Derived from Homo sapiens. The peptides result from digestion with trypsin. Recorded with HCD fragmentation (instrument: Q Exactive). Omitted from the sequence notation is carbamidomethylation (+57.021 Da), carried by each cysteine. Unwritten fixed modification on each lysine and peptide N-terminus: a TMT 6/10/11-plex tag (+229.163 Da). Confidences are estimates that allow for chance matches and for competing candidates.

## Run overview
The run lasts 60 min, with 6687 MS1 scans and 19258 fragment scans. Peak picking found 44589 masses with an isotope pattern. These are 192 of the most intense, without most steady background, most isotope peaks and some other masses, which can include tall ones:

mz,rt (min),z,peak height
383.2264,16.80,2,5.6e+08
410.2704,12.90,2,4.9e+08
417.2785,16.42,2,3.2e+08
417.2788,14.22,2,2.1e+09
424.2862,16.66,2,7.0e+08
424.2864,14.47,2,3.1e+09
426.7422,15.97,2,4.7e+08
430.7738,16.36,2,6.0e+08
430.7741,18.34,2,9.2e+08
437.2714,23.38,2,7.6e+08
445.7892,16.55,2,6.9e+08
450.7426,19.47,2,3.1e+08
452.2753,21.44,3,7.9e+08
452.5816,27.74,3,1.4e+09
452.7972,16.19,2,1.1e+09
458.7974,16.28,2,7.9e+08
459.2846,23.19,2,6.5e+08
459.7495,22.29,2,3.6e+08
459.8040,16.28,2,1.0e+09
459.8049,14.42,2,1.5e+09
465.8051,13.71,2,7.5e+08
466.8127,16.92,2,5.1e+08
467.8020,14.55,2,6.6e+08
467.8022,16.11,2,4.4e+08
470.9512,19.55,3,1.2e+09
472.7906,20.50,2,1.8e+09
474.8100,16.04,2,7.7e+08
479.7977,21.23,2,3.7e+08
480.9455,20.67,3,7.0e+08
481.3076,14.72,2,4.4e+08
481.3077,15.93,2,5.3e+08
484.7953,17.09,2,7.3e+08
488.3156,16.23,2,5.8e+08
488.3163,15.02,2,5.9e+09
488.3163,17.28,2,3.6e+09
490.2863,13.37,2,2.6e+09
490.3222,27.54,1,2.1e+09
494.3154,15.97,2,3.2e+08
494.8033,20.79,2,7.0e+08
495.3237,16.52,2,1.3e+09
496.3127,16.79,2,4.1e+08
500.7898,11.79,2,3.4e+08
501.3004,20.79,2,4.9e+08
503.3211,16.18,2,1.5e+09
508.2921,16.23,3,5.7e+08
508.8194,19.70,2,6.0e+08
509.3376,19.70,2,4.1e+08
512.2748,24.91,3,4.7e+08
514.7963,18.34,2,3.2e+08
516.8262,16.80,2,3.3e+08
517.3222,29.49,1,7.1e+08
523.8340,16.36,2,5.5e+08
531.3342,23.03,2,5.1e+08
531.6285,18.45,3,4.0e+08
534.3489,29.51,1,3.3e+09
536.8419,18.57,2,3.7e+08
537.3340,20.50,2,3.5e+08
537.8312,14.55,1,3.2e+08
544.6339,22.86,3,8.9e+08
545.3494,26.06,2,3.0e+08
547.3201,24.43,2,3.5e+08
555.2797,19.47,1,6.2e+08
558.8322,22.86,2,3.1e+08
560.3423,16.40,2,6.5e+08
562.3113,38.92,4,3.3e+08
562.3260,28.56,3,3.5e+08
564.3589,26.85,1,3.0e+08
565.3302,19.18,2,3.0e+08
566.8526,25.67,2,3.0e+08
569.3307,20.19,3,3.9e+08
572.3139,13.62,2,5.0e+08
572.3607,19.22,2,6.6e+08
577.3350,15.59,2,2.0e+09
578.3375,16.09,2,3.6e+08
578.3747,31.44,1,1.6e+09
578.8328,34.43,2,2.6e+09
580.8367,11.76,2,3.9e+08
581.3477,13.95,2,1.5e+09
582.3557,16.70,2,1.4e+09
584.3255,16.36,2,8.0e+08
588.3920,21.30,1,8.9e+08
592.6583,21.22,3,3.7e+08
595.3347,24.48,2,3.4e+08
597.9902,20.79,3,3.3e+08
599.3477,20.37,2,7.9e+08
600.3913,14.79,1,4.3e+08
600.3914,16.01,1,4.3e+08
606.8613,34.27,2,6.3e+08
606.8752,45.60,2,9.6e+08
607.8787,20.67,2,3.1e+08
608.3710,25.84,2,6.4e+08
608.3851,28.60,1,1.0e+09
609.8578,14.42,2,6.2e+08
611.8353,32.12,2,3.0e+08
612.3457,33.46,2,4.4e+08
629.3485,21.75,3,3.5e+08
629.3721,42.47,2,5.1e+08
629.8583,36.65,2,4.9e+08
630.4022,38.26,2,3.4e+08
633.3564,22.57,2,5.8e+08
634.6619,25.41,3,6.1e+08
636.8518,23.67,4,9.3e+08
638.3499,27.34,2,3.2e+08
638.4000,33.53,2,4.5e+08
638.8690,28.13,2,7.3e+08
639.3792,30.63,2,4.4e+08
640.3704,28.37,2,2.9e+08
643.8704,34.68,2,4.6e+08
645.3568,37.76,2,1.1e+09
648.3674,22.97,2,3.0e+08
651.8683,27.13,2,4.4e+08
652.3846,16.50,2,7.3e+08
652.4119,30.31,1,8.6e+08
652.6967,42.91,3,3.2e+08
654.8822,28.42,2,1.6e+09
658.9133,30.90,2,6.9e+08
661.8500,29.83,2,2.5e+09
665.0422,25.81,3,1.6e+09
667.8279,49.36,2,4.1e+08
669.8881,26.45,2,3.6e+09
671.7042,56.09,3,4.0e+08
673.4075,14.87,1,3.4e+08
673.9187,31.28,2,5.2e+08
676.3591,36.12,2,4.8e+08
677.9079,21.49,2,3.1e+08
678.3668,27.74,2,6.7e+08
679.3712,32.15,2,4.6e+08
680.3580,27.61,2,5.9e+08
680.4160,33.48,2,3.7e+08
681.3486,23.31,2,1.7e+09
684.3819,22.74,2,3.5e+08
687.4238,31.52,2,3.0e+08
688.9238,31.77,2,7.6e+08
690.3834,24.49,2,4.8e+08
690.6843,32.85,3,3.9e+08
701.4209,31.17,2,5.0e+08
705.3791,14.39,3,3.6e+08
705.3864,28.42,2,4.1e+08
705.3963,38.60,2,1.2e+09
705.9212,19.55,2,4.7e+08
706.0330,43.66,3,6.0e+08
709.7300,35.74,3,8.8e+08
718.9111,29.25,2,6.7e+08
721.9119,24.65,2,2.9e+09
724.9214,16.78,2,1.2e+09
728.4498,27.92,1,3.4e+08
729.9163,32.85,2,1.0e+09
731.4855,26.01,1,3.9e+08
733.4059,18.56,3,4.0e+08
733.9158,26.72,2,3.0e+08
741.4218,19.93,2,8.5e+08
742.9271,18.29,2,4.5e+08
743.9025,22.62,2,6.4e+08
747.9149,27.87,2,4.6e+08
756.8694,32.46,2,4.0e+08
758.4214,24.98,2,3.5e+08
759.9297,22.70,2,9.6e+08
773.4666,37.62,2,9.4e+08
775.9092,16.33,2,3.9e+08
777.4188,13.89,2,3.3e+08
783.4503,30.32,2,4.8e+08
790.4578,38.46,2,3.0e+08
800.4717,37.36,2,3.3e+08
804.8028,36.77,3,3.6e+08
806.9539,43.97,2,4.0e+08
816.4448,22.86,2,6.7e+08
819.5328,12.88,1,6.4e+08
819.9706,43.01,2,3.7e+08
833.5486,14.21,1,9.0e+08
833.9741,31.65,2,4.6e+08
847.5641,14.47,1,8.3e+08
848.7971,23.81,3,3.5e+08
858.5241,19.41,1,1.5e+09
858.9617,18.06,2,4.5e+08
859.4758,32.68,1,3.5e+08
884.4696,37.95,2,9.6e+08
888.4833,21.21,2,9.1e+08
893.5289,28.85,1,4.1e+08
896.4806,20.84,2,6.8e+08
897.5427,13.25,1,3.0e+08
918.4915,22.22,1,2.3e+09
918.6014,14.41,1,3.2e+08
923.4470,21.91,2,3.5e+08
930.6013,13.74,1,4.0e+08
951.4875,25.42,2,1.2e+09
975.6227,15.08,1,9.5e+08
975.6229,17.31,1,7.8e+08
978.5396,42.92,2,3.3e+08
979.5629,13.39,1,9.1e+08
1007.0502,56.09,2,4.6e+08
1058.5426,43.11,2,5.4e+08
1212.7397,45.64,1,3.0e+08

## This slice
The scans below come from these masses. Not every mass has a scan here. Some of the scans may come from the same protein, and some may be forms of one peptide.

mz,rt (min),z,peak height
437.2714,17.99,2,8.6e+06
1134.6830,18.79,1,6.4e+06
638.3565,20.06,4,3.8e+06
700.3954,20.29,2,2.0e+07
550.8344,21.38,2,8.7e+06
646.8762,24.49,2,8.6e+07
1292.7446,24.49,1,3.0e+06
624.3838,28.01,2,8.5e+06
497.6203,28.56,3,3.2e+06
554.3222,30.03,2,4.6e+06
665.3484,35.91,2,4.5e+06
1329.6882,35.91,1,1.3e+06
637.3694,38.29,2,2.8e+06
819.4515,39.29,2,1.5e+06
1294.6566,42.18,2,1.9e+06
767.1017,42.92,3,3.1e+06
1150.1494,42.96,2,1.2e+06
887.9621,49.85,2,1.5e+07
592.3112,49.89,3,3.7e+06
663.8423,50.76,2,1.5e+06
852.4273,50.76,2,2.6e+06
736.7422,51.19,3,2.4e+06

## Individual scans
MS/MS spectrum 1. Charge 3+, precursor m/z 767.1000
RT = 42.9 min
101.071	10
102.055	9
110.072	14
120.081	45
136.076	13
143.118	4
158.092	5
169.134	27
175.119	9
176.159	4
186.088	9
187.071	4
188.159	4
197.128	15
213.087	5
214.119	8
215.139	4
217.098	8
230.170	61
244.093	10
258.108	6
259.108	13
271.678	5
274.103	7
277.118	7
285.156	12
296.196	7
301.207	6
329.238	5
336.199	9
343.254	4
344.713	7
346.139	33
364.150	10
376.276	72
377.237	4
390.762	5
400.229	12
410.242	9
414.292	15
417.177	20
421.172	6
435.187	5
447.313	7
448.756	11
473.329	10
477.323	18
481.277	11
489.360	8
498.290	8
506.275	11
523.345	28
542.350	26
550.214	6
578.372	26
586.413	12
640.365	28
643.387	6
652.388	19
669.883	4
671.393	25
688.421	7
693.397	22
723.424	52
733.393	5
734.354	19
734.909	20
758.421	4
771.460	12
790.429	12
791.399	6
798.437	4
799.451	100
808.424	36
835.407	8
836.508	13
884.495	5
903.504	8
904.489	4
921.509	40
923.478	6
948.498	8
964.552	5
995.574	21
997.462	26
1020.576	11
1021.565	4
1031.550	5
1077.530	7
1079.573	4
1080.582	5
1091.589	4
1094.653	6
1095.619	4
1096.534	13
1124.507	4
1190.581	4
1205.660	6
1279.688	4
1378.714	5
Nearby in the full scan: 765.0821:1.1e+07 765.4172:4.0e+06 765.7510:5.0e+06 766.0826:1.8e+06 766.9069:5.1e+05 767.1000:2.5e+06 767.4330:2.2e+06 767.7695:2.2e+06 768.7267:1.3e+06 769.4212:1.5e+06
Assignment: ALQEQPVVNAVIDDTTK 0.99
Protein: Dihydrolipoyllysine-residue succinyltransferase component of 2-oxoglutarate dehydrogenase complex, mitochondrial (DLST, P36957)
What each peak is:
imm Q	101.071
imm E	102.055
tag ion	230.170
internal-VNA	285.156
internal-PVV	296.196
b1	301.207
y1	376.276
internal-PVVN	410.242
b2	414.292
y2	477.323
internal-PVVNA	481.277
b3	542.350
y3	578.372
b4	671.393
y4	693.397
a5	771.460
y5-17	791.399
b5	799.451
y5	808.424
y6-18	903.504
y6-17	904.489
y6	921.509
b7	995.574
y7	1020.576
y9	1205.660

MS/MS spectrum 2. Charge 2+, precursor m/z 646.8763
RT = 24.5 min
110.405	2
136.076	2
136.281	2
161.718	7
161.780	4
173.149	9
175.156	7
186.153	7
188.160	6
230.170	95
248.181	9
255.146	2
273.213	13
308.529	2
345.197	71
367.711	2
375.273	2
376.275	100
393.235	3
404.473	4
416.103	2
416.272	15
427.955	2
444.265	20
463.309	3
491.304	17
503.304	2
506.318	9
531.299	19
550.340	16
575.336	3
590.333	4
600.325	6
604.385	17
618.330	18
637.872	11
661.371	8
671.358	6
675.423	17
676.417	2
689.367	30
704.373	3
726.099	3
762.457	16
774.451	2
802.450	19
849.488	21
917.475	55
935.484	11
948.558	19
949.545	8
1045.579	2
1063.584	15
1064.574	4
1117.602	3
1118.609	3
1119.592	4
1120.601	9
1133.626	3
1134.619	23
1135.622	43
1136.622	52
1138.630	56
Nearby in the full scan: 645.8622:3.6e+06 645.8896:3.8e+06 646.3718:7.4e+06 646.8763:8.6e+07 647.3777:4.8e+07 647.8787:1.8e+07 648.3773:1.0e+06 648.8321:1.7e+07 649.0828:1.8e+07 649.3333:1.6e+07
Assignment: DVSSALDK 0.99
Protein: Apolipoprotein C-I (APOC1, P02654)
What each peak is:
tag ion	230.170
b1	345.197
y1	376.275
a2	416.272
b2	444.265
y2	491.304
a3	503.304
b3	531.299
a4	590.333
b4-18	600.325
y3	604.385
b4	618.330
prec-18(2+)	637.872
a5	661.371
b5-18	671.358
y4	675.423
b5	689.367
y5	762.457
a6	774.451
b6	802.450
y6	849.488
b7	917.475
y7	948.558

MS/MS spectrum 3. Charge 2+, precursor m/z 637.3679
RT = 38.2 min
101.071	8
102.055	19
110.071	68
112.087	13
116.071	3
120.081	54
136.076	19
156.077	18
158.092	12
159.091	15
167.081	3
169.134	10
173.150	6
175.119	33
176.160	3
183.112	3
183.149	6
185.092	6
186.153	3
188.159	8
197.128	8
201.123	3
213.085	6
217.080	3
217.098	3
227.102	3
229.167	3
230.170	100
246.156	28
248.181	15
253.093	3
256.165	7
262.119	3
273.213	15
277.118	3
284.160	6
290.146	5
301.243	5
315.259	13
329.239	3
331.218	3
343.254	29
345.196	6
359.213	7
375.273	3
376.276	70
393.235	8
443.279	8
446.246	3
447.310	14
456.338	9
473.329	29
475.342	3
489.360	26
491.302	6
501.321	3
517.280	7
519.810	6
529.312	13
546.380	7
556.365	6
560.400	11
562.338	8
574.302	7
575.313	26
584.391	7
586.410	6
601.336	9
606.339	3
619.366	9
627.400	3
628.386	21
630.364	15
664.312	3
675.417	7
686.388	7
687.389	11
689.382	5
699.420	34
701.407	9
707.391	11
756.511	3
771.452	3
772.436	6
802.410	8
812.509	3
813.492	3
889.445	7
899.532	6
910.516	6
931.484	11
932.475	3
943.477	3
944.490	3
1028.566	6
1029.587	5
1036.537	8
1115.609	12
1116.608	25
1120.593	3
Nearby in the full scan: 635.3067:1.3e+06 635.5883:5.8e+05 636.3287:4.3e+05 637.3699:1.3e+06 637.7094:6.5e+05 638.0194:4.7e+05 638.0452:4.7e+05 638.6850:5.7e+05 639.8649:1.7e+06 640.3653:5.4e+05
Assignment: LLQDISEAR 0.99
Protein: E3 ubiquitin-protein ligase RNF213 (RNF213, Q63HN8)
What each peak is:
imm Q	101.071
imm E	102.055
imm R-17	112.087
y1-17	158.092
y1	175.119
tag ion	230.170
y2	246.156
a1	315.259
b1	343.254
b2	456.338
y5	575.313
b3	584.391
b4	699.420
b5	812.509
b6	899.532
y8	931.484

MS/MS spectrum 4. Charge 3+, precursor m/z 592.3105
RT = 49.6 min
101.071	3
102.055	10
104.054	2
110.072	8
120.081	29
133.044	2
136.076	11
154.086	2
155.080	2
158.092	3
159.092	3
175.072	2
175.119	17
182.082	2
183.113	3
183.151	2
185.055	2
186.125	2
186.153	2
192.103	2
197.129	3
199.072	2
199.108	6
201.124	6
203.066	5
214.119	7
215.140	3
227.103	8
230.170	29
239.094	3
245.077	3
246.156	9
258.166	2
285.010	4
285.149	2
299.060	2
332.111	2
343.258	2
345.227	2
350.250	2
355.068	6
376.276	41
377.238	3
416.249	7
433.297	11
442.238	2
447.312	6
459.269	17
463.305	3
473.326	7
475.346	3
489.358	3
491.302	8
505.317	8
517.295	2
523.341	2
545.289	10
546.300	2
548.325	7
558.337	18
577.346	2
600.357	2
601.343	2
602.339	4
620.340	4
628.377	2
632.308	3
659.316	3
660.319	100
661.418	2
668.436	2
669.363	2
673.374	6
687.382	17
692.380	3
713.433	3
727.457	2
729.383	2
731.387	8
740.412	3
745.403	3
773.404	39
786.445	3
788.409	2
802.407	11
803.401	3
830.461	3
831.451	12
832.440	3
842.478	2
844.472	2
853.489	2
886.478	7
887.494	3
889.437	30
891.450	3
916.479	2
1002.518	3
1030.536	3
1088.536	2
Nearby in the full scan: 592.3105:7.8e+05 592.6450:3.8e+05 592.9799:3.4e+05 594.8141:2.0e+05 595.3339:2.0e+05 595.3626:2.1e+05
Assignment: WEDILSDEVNVAR 0.99
Protein: Cartilage acidic protein 1 (CRTAC1, Q9NQ79)
What each peak is:
imm E	102.055
y1-17	158.092
imm W	159.092
internal-SD-28	175.072
y1	175.119
internal-LS-18	183.113
internal-SD-18	185.055
internal-VN-28	186.125
internal-LS	201.124
internal-SD	203.066
internal-VN	214.119
tag ion	230.170
internal-ED	245.077
y2	246.156
internal-SDE	332.111
y3	345.227
b1	416.249
y4-17	442.238
y4	459.269
a2	517.295
b2	545.289
y5	558.337
b3	660.319
y6-18	669.363
y6	687.382
a4	745.403
b4	773.404
y7	802.407
b5	886.478
y8	889.437
y9	1002.518
b7	1088.536

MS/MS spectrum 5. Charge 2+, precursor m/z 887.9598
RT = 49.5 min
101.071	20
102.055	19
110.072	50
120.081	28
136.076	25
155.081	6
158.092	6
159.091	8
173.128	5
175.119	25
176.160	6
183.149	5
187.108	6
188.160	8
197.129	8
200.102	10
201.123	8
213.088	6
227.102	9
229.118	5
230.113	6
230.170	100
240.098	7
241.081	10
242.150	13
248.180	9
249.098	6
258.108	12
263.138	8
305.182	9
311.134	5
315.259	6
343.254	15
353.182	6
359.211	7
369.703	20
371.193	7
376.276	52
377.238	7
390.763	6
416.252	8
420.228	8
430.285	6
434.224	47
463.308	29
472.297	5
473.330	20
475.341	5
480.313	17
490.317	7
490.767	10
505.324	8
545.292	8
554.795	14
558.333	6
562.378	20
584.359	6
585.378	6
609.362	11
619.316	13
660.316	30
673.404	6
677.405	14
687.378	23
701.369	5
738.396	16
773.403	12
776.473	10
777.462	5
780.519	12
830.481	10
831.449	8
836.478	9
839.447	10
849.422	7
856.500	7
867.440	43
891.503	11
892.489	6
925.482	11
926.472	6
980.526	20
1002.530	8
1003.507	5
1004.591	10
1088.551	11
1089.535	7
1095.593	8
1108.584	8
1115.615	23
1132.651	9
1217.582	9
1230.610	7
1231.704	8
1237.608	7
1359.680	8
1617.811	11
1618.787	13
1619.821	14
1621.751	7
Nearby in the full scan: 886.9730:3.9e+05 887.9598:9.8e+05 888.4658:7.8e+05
Same neutral mass as scan 4, at another charge and at about the same time. Recurring here: that scan's b2, b3, b4, b7, y1, y5, y6 and y9.
Assignment: WEDILSDEVNVAR 0.90
Protein: Cartilage acidic protein 1 (CRTAC1, Q9NQ79)
What each peak is:
imm E	102.055
y1-17	158.092
imm W	159.091
y1	175.119
tag ion	230.170
b1	416.252
b2	545.292
y5	558.333
b3	660.316
y6	687.378
b4	773.403
y9	1002.530
b7	1088.551
y10	1115.615
b8	1217.582
y11	1230.610
y12	1359.680

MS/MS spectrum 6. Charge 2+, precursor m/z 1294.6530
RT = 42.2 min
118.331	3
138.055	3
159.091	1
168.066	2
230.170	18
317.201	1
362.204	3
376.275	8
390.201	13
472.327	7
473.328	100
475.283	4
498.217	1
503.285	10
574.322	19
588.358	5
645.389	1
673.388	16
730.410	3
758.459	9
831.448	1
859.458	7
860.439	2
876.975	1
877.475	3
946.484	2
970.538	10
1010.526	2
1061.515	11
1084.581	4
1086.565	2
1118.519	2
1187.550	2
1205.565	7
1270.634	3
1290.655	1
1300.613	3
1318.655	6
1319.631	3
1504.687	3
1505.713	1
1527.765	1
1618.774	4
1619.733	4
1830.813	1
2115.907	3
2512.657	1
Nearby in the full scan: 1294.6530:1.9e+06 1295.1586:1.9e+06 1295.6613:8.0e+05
Assignment: CIAVGESDGSIWNPDGIDPK 0.99
Protein: Glutamate dehydrogenase 1, mitochondrial (GLUD1, P00367) (or a close relative)
What each peak is:
imm W	159.091
tag ion	230.170
a1	362.204
y1	376.275
b1	390.201
y2	473.328
a2	475.283
internal-PDGID	498.217
b2	503.285
b3	574.322
y3	588.358
b4	673.388
b5	730.410
y5	758.459
b6	859.458
b7	946.484
y7	970.538
b8	1061.515
y8	1084.581
b10-18	1187.550
b10	1205.565
a11	1290.655
b11	1318.655
b13	1618.774

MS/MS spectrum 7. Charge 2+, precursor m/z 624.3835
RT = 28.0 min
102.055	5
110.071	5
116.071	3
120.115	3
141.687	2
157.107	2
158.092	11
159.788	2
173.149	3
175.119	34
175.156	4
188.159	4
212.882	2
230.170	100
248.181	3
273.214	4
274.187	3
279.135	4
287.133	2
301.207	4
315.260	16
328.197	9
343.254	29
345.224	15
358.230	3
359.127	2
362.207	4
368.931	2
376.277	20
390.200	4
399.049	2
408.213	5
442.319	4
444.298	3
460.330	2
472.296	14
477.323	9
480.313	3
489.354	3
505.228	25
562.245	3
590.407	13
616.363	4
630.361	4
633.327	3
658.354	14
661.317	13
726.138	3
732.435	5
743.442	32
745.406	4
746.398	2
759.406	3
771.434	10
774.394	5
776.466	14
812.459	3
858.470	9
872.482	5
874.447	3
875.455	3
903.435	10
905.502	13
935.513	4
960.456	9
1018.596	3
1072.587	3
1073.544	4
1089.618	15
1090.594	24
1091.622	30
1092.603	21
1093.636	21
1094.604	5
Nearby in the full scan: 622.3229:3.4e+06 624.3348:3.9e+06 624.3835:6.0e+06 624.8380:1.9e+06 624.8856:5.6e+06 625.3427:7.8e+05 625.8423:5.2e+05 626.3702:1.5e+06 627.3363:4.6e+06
Assignment: LEGELTK 0.90
Protein: Spliceosome associated factor 3, U4/U6 recycling protein (SART3, Q15020)
What each peak is:
imm E	102.055
tag ion	230.170
a1	315.260
b1	343.254
y1	376.277
a2	444.298
b2	472.296
y2	477.323
y3	590.407
a4	630.361
b4	658.354
a5	743.442
b5	771.434
y5	776.466
b6	872.482
y6	905.502

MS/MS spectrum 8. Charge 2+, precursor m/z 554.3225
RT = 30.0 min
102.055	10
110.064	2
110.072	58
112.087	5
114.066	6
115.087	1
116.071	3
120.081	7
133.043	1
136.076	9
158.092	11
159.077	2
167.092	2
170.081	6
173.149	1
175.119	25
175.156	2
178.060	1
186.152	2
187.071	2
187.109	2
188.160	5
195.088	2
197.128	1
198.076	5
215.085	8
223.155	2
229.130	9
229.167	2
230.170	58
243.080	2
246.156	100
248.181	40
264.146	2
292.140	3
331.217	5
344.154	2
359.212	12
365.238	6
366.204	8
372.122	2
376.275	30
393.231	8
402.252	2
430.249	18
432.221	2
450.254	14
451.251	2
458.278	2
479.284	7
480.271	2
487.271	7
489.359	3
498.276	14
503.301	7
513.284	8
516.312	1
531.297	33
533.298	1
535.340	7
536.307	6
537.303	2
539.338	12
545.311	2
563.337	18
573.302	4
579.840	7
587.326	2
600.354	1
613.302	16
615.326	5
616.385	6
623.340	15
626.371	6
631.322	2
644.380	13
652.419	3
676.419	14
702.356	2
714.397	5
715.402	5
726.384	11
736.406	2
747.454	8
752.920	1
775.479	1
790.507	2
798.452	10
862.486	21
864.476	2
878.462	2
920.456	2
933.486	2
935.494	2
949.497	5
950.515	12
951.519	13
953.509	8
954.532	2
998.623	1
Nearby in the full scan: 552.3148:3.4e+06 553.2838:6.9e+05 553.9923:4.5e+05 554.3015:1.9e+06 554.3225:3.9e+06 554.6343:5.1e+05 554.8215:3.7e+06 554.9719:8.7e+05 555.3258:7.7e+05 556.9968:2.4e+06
Assignment: YGILADAR 0.99
Protein: Fermitin family homolog 3 (FERMT3, Q86UX7)
What each peak is:
imm R-17	112.087
imm Y	136.076
y1-17	158.092
y1	175.119
y2-17	229.130
tag ion	230.170
y2	246.156
y5-18(2+)	264.146
y3-17	344.154
a1	365.238
b1	393.231
y4	432.221
b2	450.254
a3	535.340
y5	545.311
b3	563.337
b4	676.419
y7	715.402
b5	747.454
b6	862.486

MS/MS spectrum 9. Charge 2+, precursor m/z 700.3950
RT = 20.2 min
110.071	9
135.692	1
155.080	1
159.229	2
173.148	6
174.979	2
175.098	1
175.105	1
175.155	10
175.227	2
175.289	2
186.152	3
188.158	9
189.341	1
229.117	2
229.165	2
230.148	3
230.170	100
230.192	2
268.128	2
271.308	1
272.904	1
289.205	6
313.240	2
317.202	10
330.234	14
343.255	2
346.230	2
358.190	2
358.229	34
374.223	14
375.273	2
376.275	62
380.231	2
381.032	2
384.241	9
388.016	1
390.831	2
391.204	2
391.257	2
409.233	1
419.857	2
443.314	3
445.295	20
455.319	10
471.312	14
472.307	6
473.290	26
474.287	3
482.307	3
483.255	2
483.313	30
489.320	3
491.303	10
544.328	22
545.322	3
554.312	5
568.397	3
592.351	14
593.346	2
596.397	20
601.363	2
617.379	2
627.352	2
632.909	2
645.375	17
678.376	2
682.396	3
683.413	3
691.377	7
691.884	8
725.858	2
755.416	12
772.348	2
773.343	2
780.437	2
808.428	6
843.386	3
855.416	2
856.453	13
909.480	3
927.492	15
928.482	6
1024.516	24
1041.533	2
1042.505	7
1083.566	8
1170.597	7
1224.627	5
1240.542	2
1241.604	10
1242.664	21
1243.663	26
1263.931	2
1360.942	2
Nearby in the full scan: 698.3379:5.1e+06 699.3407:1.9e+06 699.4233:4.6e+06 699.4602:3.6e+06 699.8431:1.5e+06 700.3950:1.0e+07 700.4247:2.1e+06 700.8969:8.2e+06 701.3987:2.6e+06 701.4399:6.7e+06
Assignment: SGVATYTDK 0.99
Protein: Cartilage acidic protein 1 (CRTAC1, Q9NQ79)
What each peak is:
tag ion	230.170
a1	289.205
b1	317.202
a2	346.230
b2	374.223
y1	376.275
a3	445.295
b3	473.290
y2	491.303
b4	544.328
y3	592.351
a5	617.379
b5	645.375
prec-18(2+)	691.377
prec-17(2+)	691.884
y4	755.416
b6	808.428
y5	856.453
b7	909.480
y6	927.492
b8	1024.516

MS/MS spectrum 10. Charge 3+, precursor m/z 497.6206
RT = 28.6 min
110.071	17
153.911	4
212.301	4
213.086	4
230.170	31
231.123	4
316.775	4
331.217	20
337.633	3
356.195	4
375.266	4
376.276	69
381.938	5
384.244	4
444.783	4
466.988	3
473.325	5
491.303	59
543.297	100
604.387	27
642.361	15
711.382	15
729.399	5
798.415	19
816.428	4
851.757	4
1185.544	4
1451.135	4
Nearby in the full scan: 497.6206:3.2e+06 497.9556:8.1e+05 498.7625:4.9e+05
Against scan 2, this peptide measures about 198.10 Da heavier. Shared peaks include that scan's y1, y2 and y3. Moved by the same mass: scan 2's b1 to 543.297 (b3 here), b2 to 642.361 (b4 here), b3 to 729.399 (b5 here), b4 to 816.428 (b6 here).
Assignment: TPDVSSALDK 0.99
Protein: Apolipoprotein C-I (APOC1, P02654)
What each peak is:
internal-PD	213.086
tag ion	230.170
b1	331.217
y1	376.276
y2	491.303
b3	543.297
y3	604.387
b4	642.361
b5-18	711.382
b5	729.399
b6-18	798.415
b6	816.428

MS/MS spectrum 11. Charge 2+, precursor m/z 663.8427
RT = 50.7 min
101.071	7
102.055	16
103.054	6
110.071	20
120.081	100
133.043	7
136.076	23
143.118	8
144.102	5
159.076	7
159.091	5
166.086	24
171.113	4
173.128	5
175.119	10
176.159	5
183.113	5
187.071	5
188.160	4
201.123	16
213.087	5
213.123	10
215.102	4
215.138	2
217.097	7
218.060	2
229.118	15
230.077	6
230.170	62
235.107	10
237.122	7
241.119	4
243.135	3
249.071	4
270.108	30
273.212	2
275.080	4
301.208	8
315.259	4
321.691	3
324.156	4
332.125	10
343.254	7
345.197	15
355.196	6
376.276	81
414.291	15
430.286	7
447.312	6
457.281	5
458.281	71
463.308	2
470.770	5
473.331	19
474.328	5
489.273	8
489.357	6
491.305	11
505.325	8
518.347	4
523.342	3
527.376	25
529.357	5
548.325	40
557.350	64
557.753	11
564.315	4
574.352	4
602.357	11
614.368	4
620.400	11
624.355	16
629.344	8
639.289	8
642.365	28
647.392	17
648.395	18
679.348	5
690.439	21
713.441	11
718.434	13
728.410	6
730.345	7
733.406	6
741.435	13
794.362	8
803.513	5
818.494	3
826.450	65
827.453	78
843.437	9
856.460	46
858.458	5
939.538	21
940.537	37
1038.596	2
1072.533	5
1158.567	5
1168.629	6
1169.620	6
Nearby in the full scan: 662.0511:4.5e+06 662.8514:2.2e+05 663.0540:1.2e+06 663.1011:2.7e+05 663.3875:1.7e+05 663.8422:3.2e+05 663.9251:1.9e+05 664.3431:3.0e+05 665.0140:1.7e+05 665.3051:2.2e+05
Assignment: LDPSVDFSAF 0.99
Protein: E3 ubiquitin-protein ligase RNF213 (RNF213, Q63HN8)
What each peak is:
imm F	120.081
y1	166.086
tag ion	230.170
y2	237.122
a1	315.259
y3	324.156
b1	343.254
a2	430.286
b2	458.281
a4	614.368
b4-18	624.355
b4	642.365
a5	713.441
b5	741.435
b6	856.460

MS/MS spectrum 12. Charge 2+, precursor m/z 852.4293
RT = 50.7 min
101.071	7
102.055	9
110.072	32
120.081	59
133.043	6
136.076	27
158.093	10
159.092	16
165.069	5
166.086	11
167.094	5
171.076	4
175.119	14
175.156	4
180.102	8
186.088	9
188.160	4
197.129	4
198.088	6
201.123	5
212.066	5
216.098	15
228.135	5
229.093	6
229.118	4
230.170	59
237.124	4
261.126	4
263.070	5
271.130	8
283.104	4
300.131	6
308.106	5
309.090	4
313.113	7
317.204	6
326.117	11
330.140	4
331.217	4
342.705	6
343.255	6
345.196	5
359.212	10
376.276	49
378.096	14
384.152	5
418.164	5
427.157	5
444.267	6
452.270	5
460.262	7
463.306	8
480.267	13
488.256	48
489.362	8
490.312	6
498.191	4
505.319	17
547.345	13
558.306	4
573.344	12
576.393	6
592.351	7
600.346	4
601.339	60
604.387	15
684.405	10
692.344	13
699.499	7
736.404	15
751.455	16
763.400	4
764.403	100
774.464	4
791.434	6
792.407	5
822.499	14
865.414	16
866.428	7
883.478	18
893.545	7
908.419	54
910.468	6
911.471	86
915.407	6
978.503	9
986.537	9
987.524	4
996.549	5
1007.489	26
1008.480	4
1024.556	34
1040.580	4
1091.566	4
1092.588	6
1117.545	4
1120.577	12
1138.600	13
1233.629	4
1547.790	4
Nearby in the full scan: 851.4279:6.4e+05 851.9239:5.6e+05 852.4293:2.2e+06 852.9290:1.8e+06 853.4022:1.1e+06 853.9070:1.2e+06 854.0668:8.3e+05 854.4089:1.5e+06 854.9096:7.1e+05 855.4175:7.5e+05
Assignment: EEIYFLNTNNAF 0.99
Protein: Cartilage acidic protein 1 (CRTAC1, Q9NQ79)
What each peak is:
imm E	102.055
imm F	120.081
imm Y	136.076
y1	166.086
tag ion	230.170
y2	237.124
internal-NNA	300.131
internal-NTN	330.140
a1	331.217
b1	359.212
a2	460.262
b2	488.256
a3	573.344
b3	601.339
a4	736.404
b4	764.403
a5	883.478
b5	911.471
b6	1024.556
b7	1138.600

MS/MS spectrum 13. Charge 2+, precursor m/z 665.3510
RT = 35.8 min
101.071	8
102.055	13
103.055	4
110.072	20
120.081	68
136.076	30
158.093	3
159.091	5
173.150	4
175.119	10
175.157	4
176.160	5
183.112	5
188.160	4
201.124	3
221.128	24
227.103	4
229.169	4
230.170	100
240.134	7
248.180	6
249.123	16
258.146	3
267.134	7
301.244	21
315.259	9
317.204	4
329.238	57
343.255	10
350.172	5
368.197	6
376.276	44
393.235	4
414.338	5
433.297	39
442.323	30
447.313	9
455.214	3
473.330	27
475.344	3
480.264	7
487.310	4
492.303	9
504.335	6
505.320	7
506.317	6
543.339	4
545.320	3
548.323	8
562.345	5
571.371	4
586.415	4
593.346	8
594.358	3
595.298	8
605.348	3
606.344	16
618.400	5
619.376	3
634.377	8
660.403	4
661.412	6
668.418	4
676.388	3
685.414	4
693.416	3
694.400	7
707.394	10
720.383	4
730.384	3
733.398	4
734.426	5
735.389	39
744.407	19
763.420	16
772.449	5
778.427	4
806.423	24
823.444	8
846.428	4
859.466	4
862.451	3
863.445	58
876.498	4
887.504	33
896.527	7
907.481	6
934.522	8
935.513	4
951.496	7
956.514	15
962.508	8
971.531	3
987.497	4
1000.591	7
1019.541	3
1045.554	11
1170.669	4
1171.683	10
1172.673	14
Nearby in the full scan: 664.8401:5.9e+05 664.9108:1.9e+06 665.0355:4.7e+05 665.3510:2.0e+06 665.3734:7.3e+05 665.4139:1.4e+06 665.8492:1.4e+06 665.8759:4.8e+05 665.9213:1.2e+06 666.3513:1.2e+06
Assignment: VYNEAGVTFT 0.99
Protein: Glutamate dehydrogenase 1, mitochondrial (GLUD1, P00367)
What each peak is:
y1-18	102.055
imm F	120.081
imm Y	136.076
tag ion	230.170
internal-GVT-18	240.134
y2-18	249.123
internal-GVT	258.146
y2	267.134
a1	301.244
b1	329.238
y3-18	350.172
b2	492.303
b3	606.344
a4	707.394
b4	735.389
a5	778.427
b5	806.423
b6	863.445
a7	934.522
b7	962.508
b8-18	1045.554

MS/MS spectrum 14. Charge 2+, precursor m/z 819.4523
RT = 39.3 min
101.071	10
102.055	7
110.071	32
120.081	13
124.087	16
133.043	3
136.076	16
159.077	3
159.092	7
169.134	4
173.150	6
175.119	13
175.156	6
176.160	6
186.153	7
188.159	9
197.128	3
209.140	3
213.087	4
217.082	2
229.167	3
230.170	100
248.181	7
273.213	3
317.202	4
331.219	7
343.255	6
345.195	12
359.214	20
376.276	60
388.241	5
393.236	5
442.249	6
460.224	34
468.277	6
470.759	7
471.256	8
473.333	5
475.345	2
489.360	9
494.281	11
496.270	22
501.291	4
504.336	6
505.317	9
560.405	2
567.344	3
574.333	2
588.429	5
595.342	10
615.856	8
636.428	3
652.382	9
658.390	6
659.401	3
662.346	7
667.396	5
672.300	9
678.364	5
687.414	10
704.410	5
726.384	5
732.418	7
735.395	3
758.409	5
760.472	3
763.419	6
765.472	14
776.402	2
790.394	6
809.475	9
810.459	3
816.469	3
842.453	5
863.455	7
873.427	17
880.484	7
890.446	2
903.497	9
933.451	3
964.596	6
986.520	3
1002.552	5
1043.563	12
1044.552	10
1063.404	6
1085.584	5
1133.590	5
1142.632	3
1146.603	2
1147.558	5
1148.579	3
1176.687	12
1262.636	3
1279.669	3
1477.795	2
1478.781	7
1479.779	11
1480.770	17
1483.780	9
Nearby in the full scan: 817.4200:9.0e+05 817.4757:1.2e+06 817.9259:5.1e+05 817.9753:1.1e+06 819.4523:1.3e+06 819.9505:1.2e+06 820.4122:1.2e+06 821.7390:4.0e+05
Assignment: EHVYDLFEK 0.99
Protein: Spliceosome associated factor 3, U4/U6 recycling protein (SART3, Q15020)
What each peak is:
imm E	102.055
imm H	110.071
imm F	120.081
imm Y	136.076
tag ion	230.170
a1	331.219
b1	359.214
y1	376.276
a2	468.277
b2	496.270
y2	505.317
a3	567.344
b3	595.342
y3	652.382
b4	758.409
y4	765.472
prec-18(2+)	810.459
y5-17	863.455
b5	873.427
y5	880.484
b6	986.520
y6	1043.563
b7	1133.590
y7	1142.632
b8	1262.636
y8	1279.669

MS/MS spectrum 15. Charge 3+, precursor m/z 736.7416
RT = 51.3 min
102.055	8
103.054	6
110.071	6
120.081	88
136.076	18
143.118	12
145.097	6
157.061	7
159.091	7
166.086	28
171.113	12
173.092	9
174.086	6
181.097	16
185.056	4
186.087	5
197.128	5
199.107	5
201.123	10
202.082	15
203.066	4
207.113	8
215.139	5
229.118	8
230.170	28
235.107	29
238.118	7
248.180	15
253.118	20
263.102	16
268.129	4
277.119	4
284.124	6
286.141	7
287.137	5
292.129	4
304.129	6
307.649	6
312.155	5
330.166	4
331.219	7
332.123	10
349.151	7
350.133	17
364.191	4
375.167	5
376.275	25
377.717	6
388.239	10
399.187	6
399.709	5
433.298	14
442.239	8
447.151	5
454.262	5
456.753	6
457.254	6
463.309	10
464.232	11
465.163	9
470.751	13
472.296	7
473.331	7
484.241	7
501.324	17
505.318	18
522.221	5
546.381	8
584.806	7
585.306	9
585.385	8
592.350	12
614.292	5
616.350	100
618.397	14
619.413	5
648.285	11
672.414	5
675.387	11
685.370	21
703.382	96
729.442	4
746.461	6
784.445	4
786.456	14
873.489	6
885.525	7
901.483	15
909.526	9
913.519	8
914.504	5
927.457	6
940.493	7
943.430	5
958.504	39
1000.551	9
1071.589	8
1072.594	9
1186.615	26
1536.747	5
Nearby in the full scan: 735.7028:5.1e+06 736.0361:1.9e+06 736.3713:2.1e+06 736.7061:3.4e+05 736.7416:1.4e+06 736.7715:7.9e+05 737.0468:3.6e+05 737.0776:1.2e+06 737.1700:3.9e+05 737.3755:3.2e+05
Assignment: ELLSNVDEGIYQLEK 0.99
Protein: Rho guanine nucleotide exchange factor 2 (ARHGEF2, Q92974)
What each peak is:
imm E	102.055
imm Y	136.076
tag ion	230.170
a1	331.219
y1	376.275
b2	472.296
y2	505.318
b3	585.385
y3	618.397
b4	672.414
y4	746.461
b5	786.456
b6	885.525
y5	909.526
b7	1000.551
b9	1186.615

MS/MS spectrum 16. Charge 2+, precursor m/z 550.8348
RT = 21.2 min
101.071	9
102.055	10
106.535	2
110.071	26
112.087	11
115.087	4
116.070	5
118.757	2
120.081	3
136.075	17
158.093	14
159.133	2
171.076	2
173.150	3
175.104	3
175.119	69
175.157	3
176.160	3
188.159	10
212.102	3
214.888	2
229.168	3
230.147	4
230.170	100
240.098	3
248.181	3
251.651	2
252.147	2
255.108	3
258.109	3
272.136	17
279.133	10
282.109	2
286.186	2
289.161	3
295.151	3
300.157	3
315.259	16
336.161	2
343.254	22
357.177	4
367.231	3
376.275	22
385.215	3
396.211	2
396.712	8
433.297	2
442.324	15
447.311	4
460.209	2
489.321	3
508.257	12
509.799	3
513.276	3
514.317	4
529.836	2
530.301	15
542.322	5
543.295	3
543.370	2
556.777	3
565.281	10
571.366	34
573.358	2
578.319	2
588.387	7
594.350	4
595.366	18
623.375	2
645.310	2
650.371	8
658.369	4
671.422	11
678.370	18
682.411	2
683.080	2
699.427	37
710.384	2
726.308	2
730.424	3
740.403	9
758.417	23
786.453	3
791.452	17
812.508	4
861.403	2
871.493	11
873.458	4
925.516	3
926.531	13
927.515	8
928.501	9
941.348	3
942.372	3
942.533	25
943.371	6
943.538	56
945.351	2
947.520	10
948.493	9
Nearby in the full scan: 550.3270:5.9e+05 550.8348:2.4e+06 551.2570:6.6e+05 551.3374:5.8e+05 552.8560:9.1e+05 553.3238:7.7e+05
Assignment: IVEQINR 0.95
Protein: Fermitin family homolog 3 (FERMT3, Q86UX7)
What each peak is:
imm Q	101.071
imm E	102.055
imm R-17	112.087
y1-17	158.093
y1	175.119
tag ion	230.170
y2-17	272.136
y2	289.161
a1	315.259
b1	343.254
internal-VEQ	357.177
y3-17	385.215
b2	442.324
y4-17	513.276
y4	530.301
prec-17(2+)	542.322
a3	543.370
b3	571.366
b4	699.427
y6-18	740.403
y6	758.417
b5	812.508

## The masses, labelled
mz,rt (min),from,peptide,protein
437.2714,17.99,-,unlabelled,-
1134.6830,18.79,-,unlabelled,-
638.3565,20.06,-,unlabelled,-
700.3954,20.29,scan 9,SGVATYTDK,CRTAC1
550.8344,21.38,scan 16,IVEQINR,FERMT3
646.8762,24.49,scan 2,DVSSALDK,APOC1
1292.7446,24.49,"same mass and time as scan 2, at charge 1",DVSSALDK,APOC1
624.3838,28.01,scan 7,LEGELTK,SART3
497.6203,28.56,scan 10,TPDVSSALDK,APOC1
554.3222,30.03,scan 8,YGILADAR,FERMT3
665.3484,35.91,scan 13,VYNEAGVTFT,GLUD1
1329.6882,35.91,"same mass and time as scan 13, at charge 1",VYNEAGVTFT,GLUD1
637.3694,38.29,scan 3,LLQDISEAR,RNF213
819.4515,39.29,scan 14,EHVYDLFEK,SART3
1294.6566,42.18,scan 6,CIAVGESDGSIWNPDGIDPK,GLUD1 (or a close relative)
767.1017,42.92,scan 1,ALQEQPVVNAVIDDTTK,DLST
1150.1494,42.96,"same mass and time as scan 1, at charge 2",ALQEQPVVNAVIDDTTK,DLST
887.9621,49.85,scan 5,WEDILSDEVNVAR,CRTAC1
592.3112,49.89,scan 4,WEDILSDEVNVAR,CRTAC1
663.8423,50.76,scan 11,LDPSVDFSAF,RNF213
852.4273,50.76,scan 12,EEIYFLNTNNAF,CRTAC1
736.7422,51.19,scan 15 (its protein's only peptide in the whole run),ELLSNVDEGIYQLEK,ARHGEF2 (rests on one peptide)

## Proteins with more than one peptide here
- Scans 2 and 10: 2 peptides of Apolipoprotein C-I (APOC1, P02654). These scans cover residues 27-36 of its 83 residues.
- Scans 3 and 11: 2 peptides of E3 ubiquitin-protein ligase RNF213 (RNF213, Q63HN8). These scans cover residues 1406-1414 and 1479-1488 of its 5207 residues.
- Scans 4, 5, 9 and 12: 3 peptides of Cartilage acidic protein 1 (CRTAC1, Q9NQ79). These scans cover residues 128-148 and 157-169 of its 661 residues.
- Scans 6 and 13: 2 peptides of Glutamate dehydrogenase 1, mitochondrial (GLUD1, P00367). These scans cover residues 327-346 and 549-558 of its 558 residues. 1 of the peptides could also come from a close relative.
- Scans 7 and 14: 2 peptides of Spliceosome associated factor 3, U4/U6 recycling protein (SART3, Q15020). These scans cover residues 124-130 and 167-175 of its 963 residues.
- Scans 8 and 16: 2 peptides of Fermitin family homolog 3 (FERMT3, Q86UX7). These scans cover residues 49-55 and 83-90 of its 667 residues.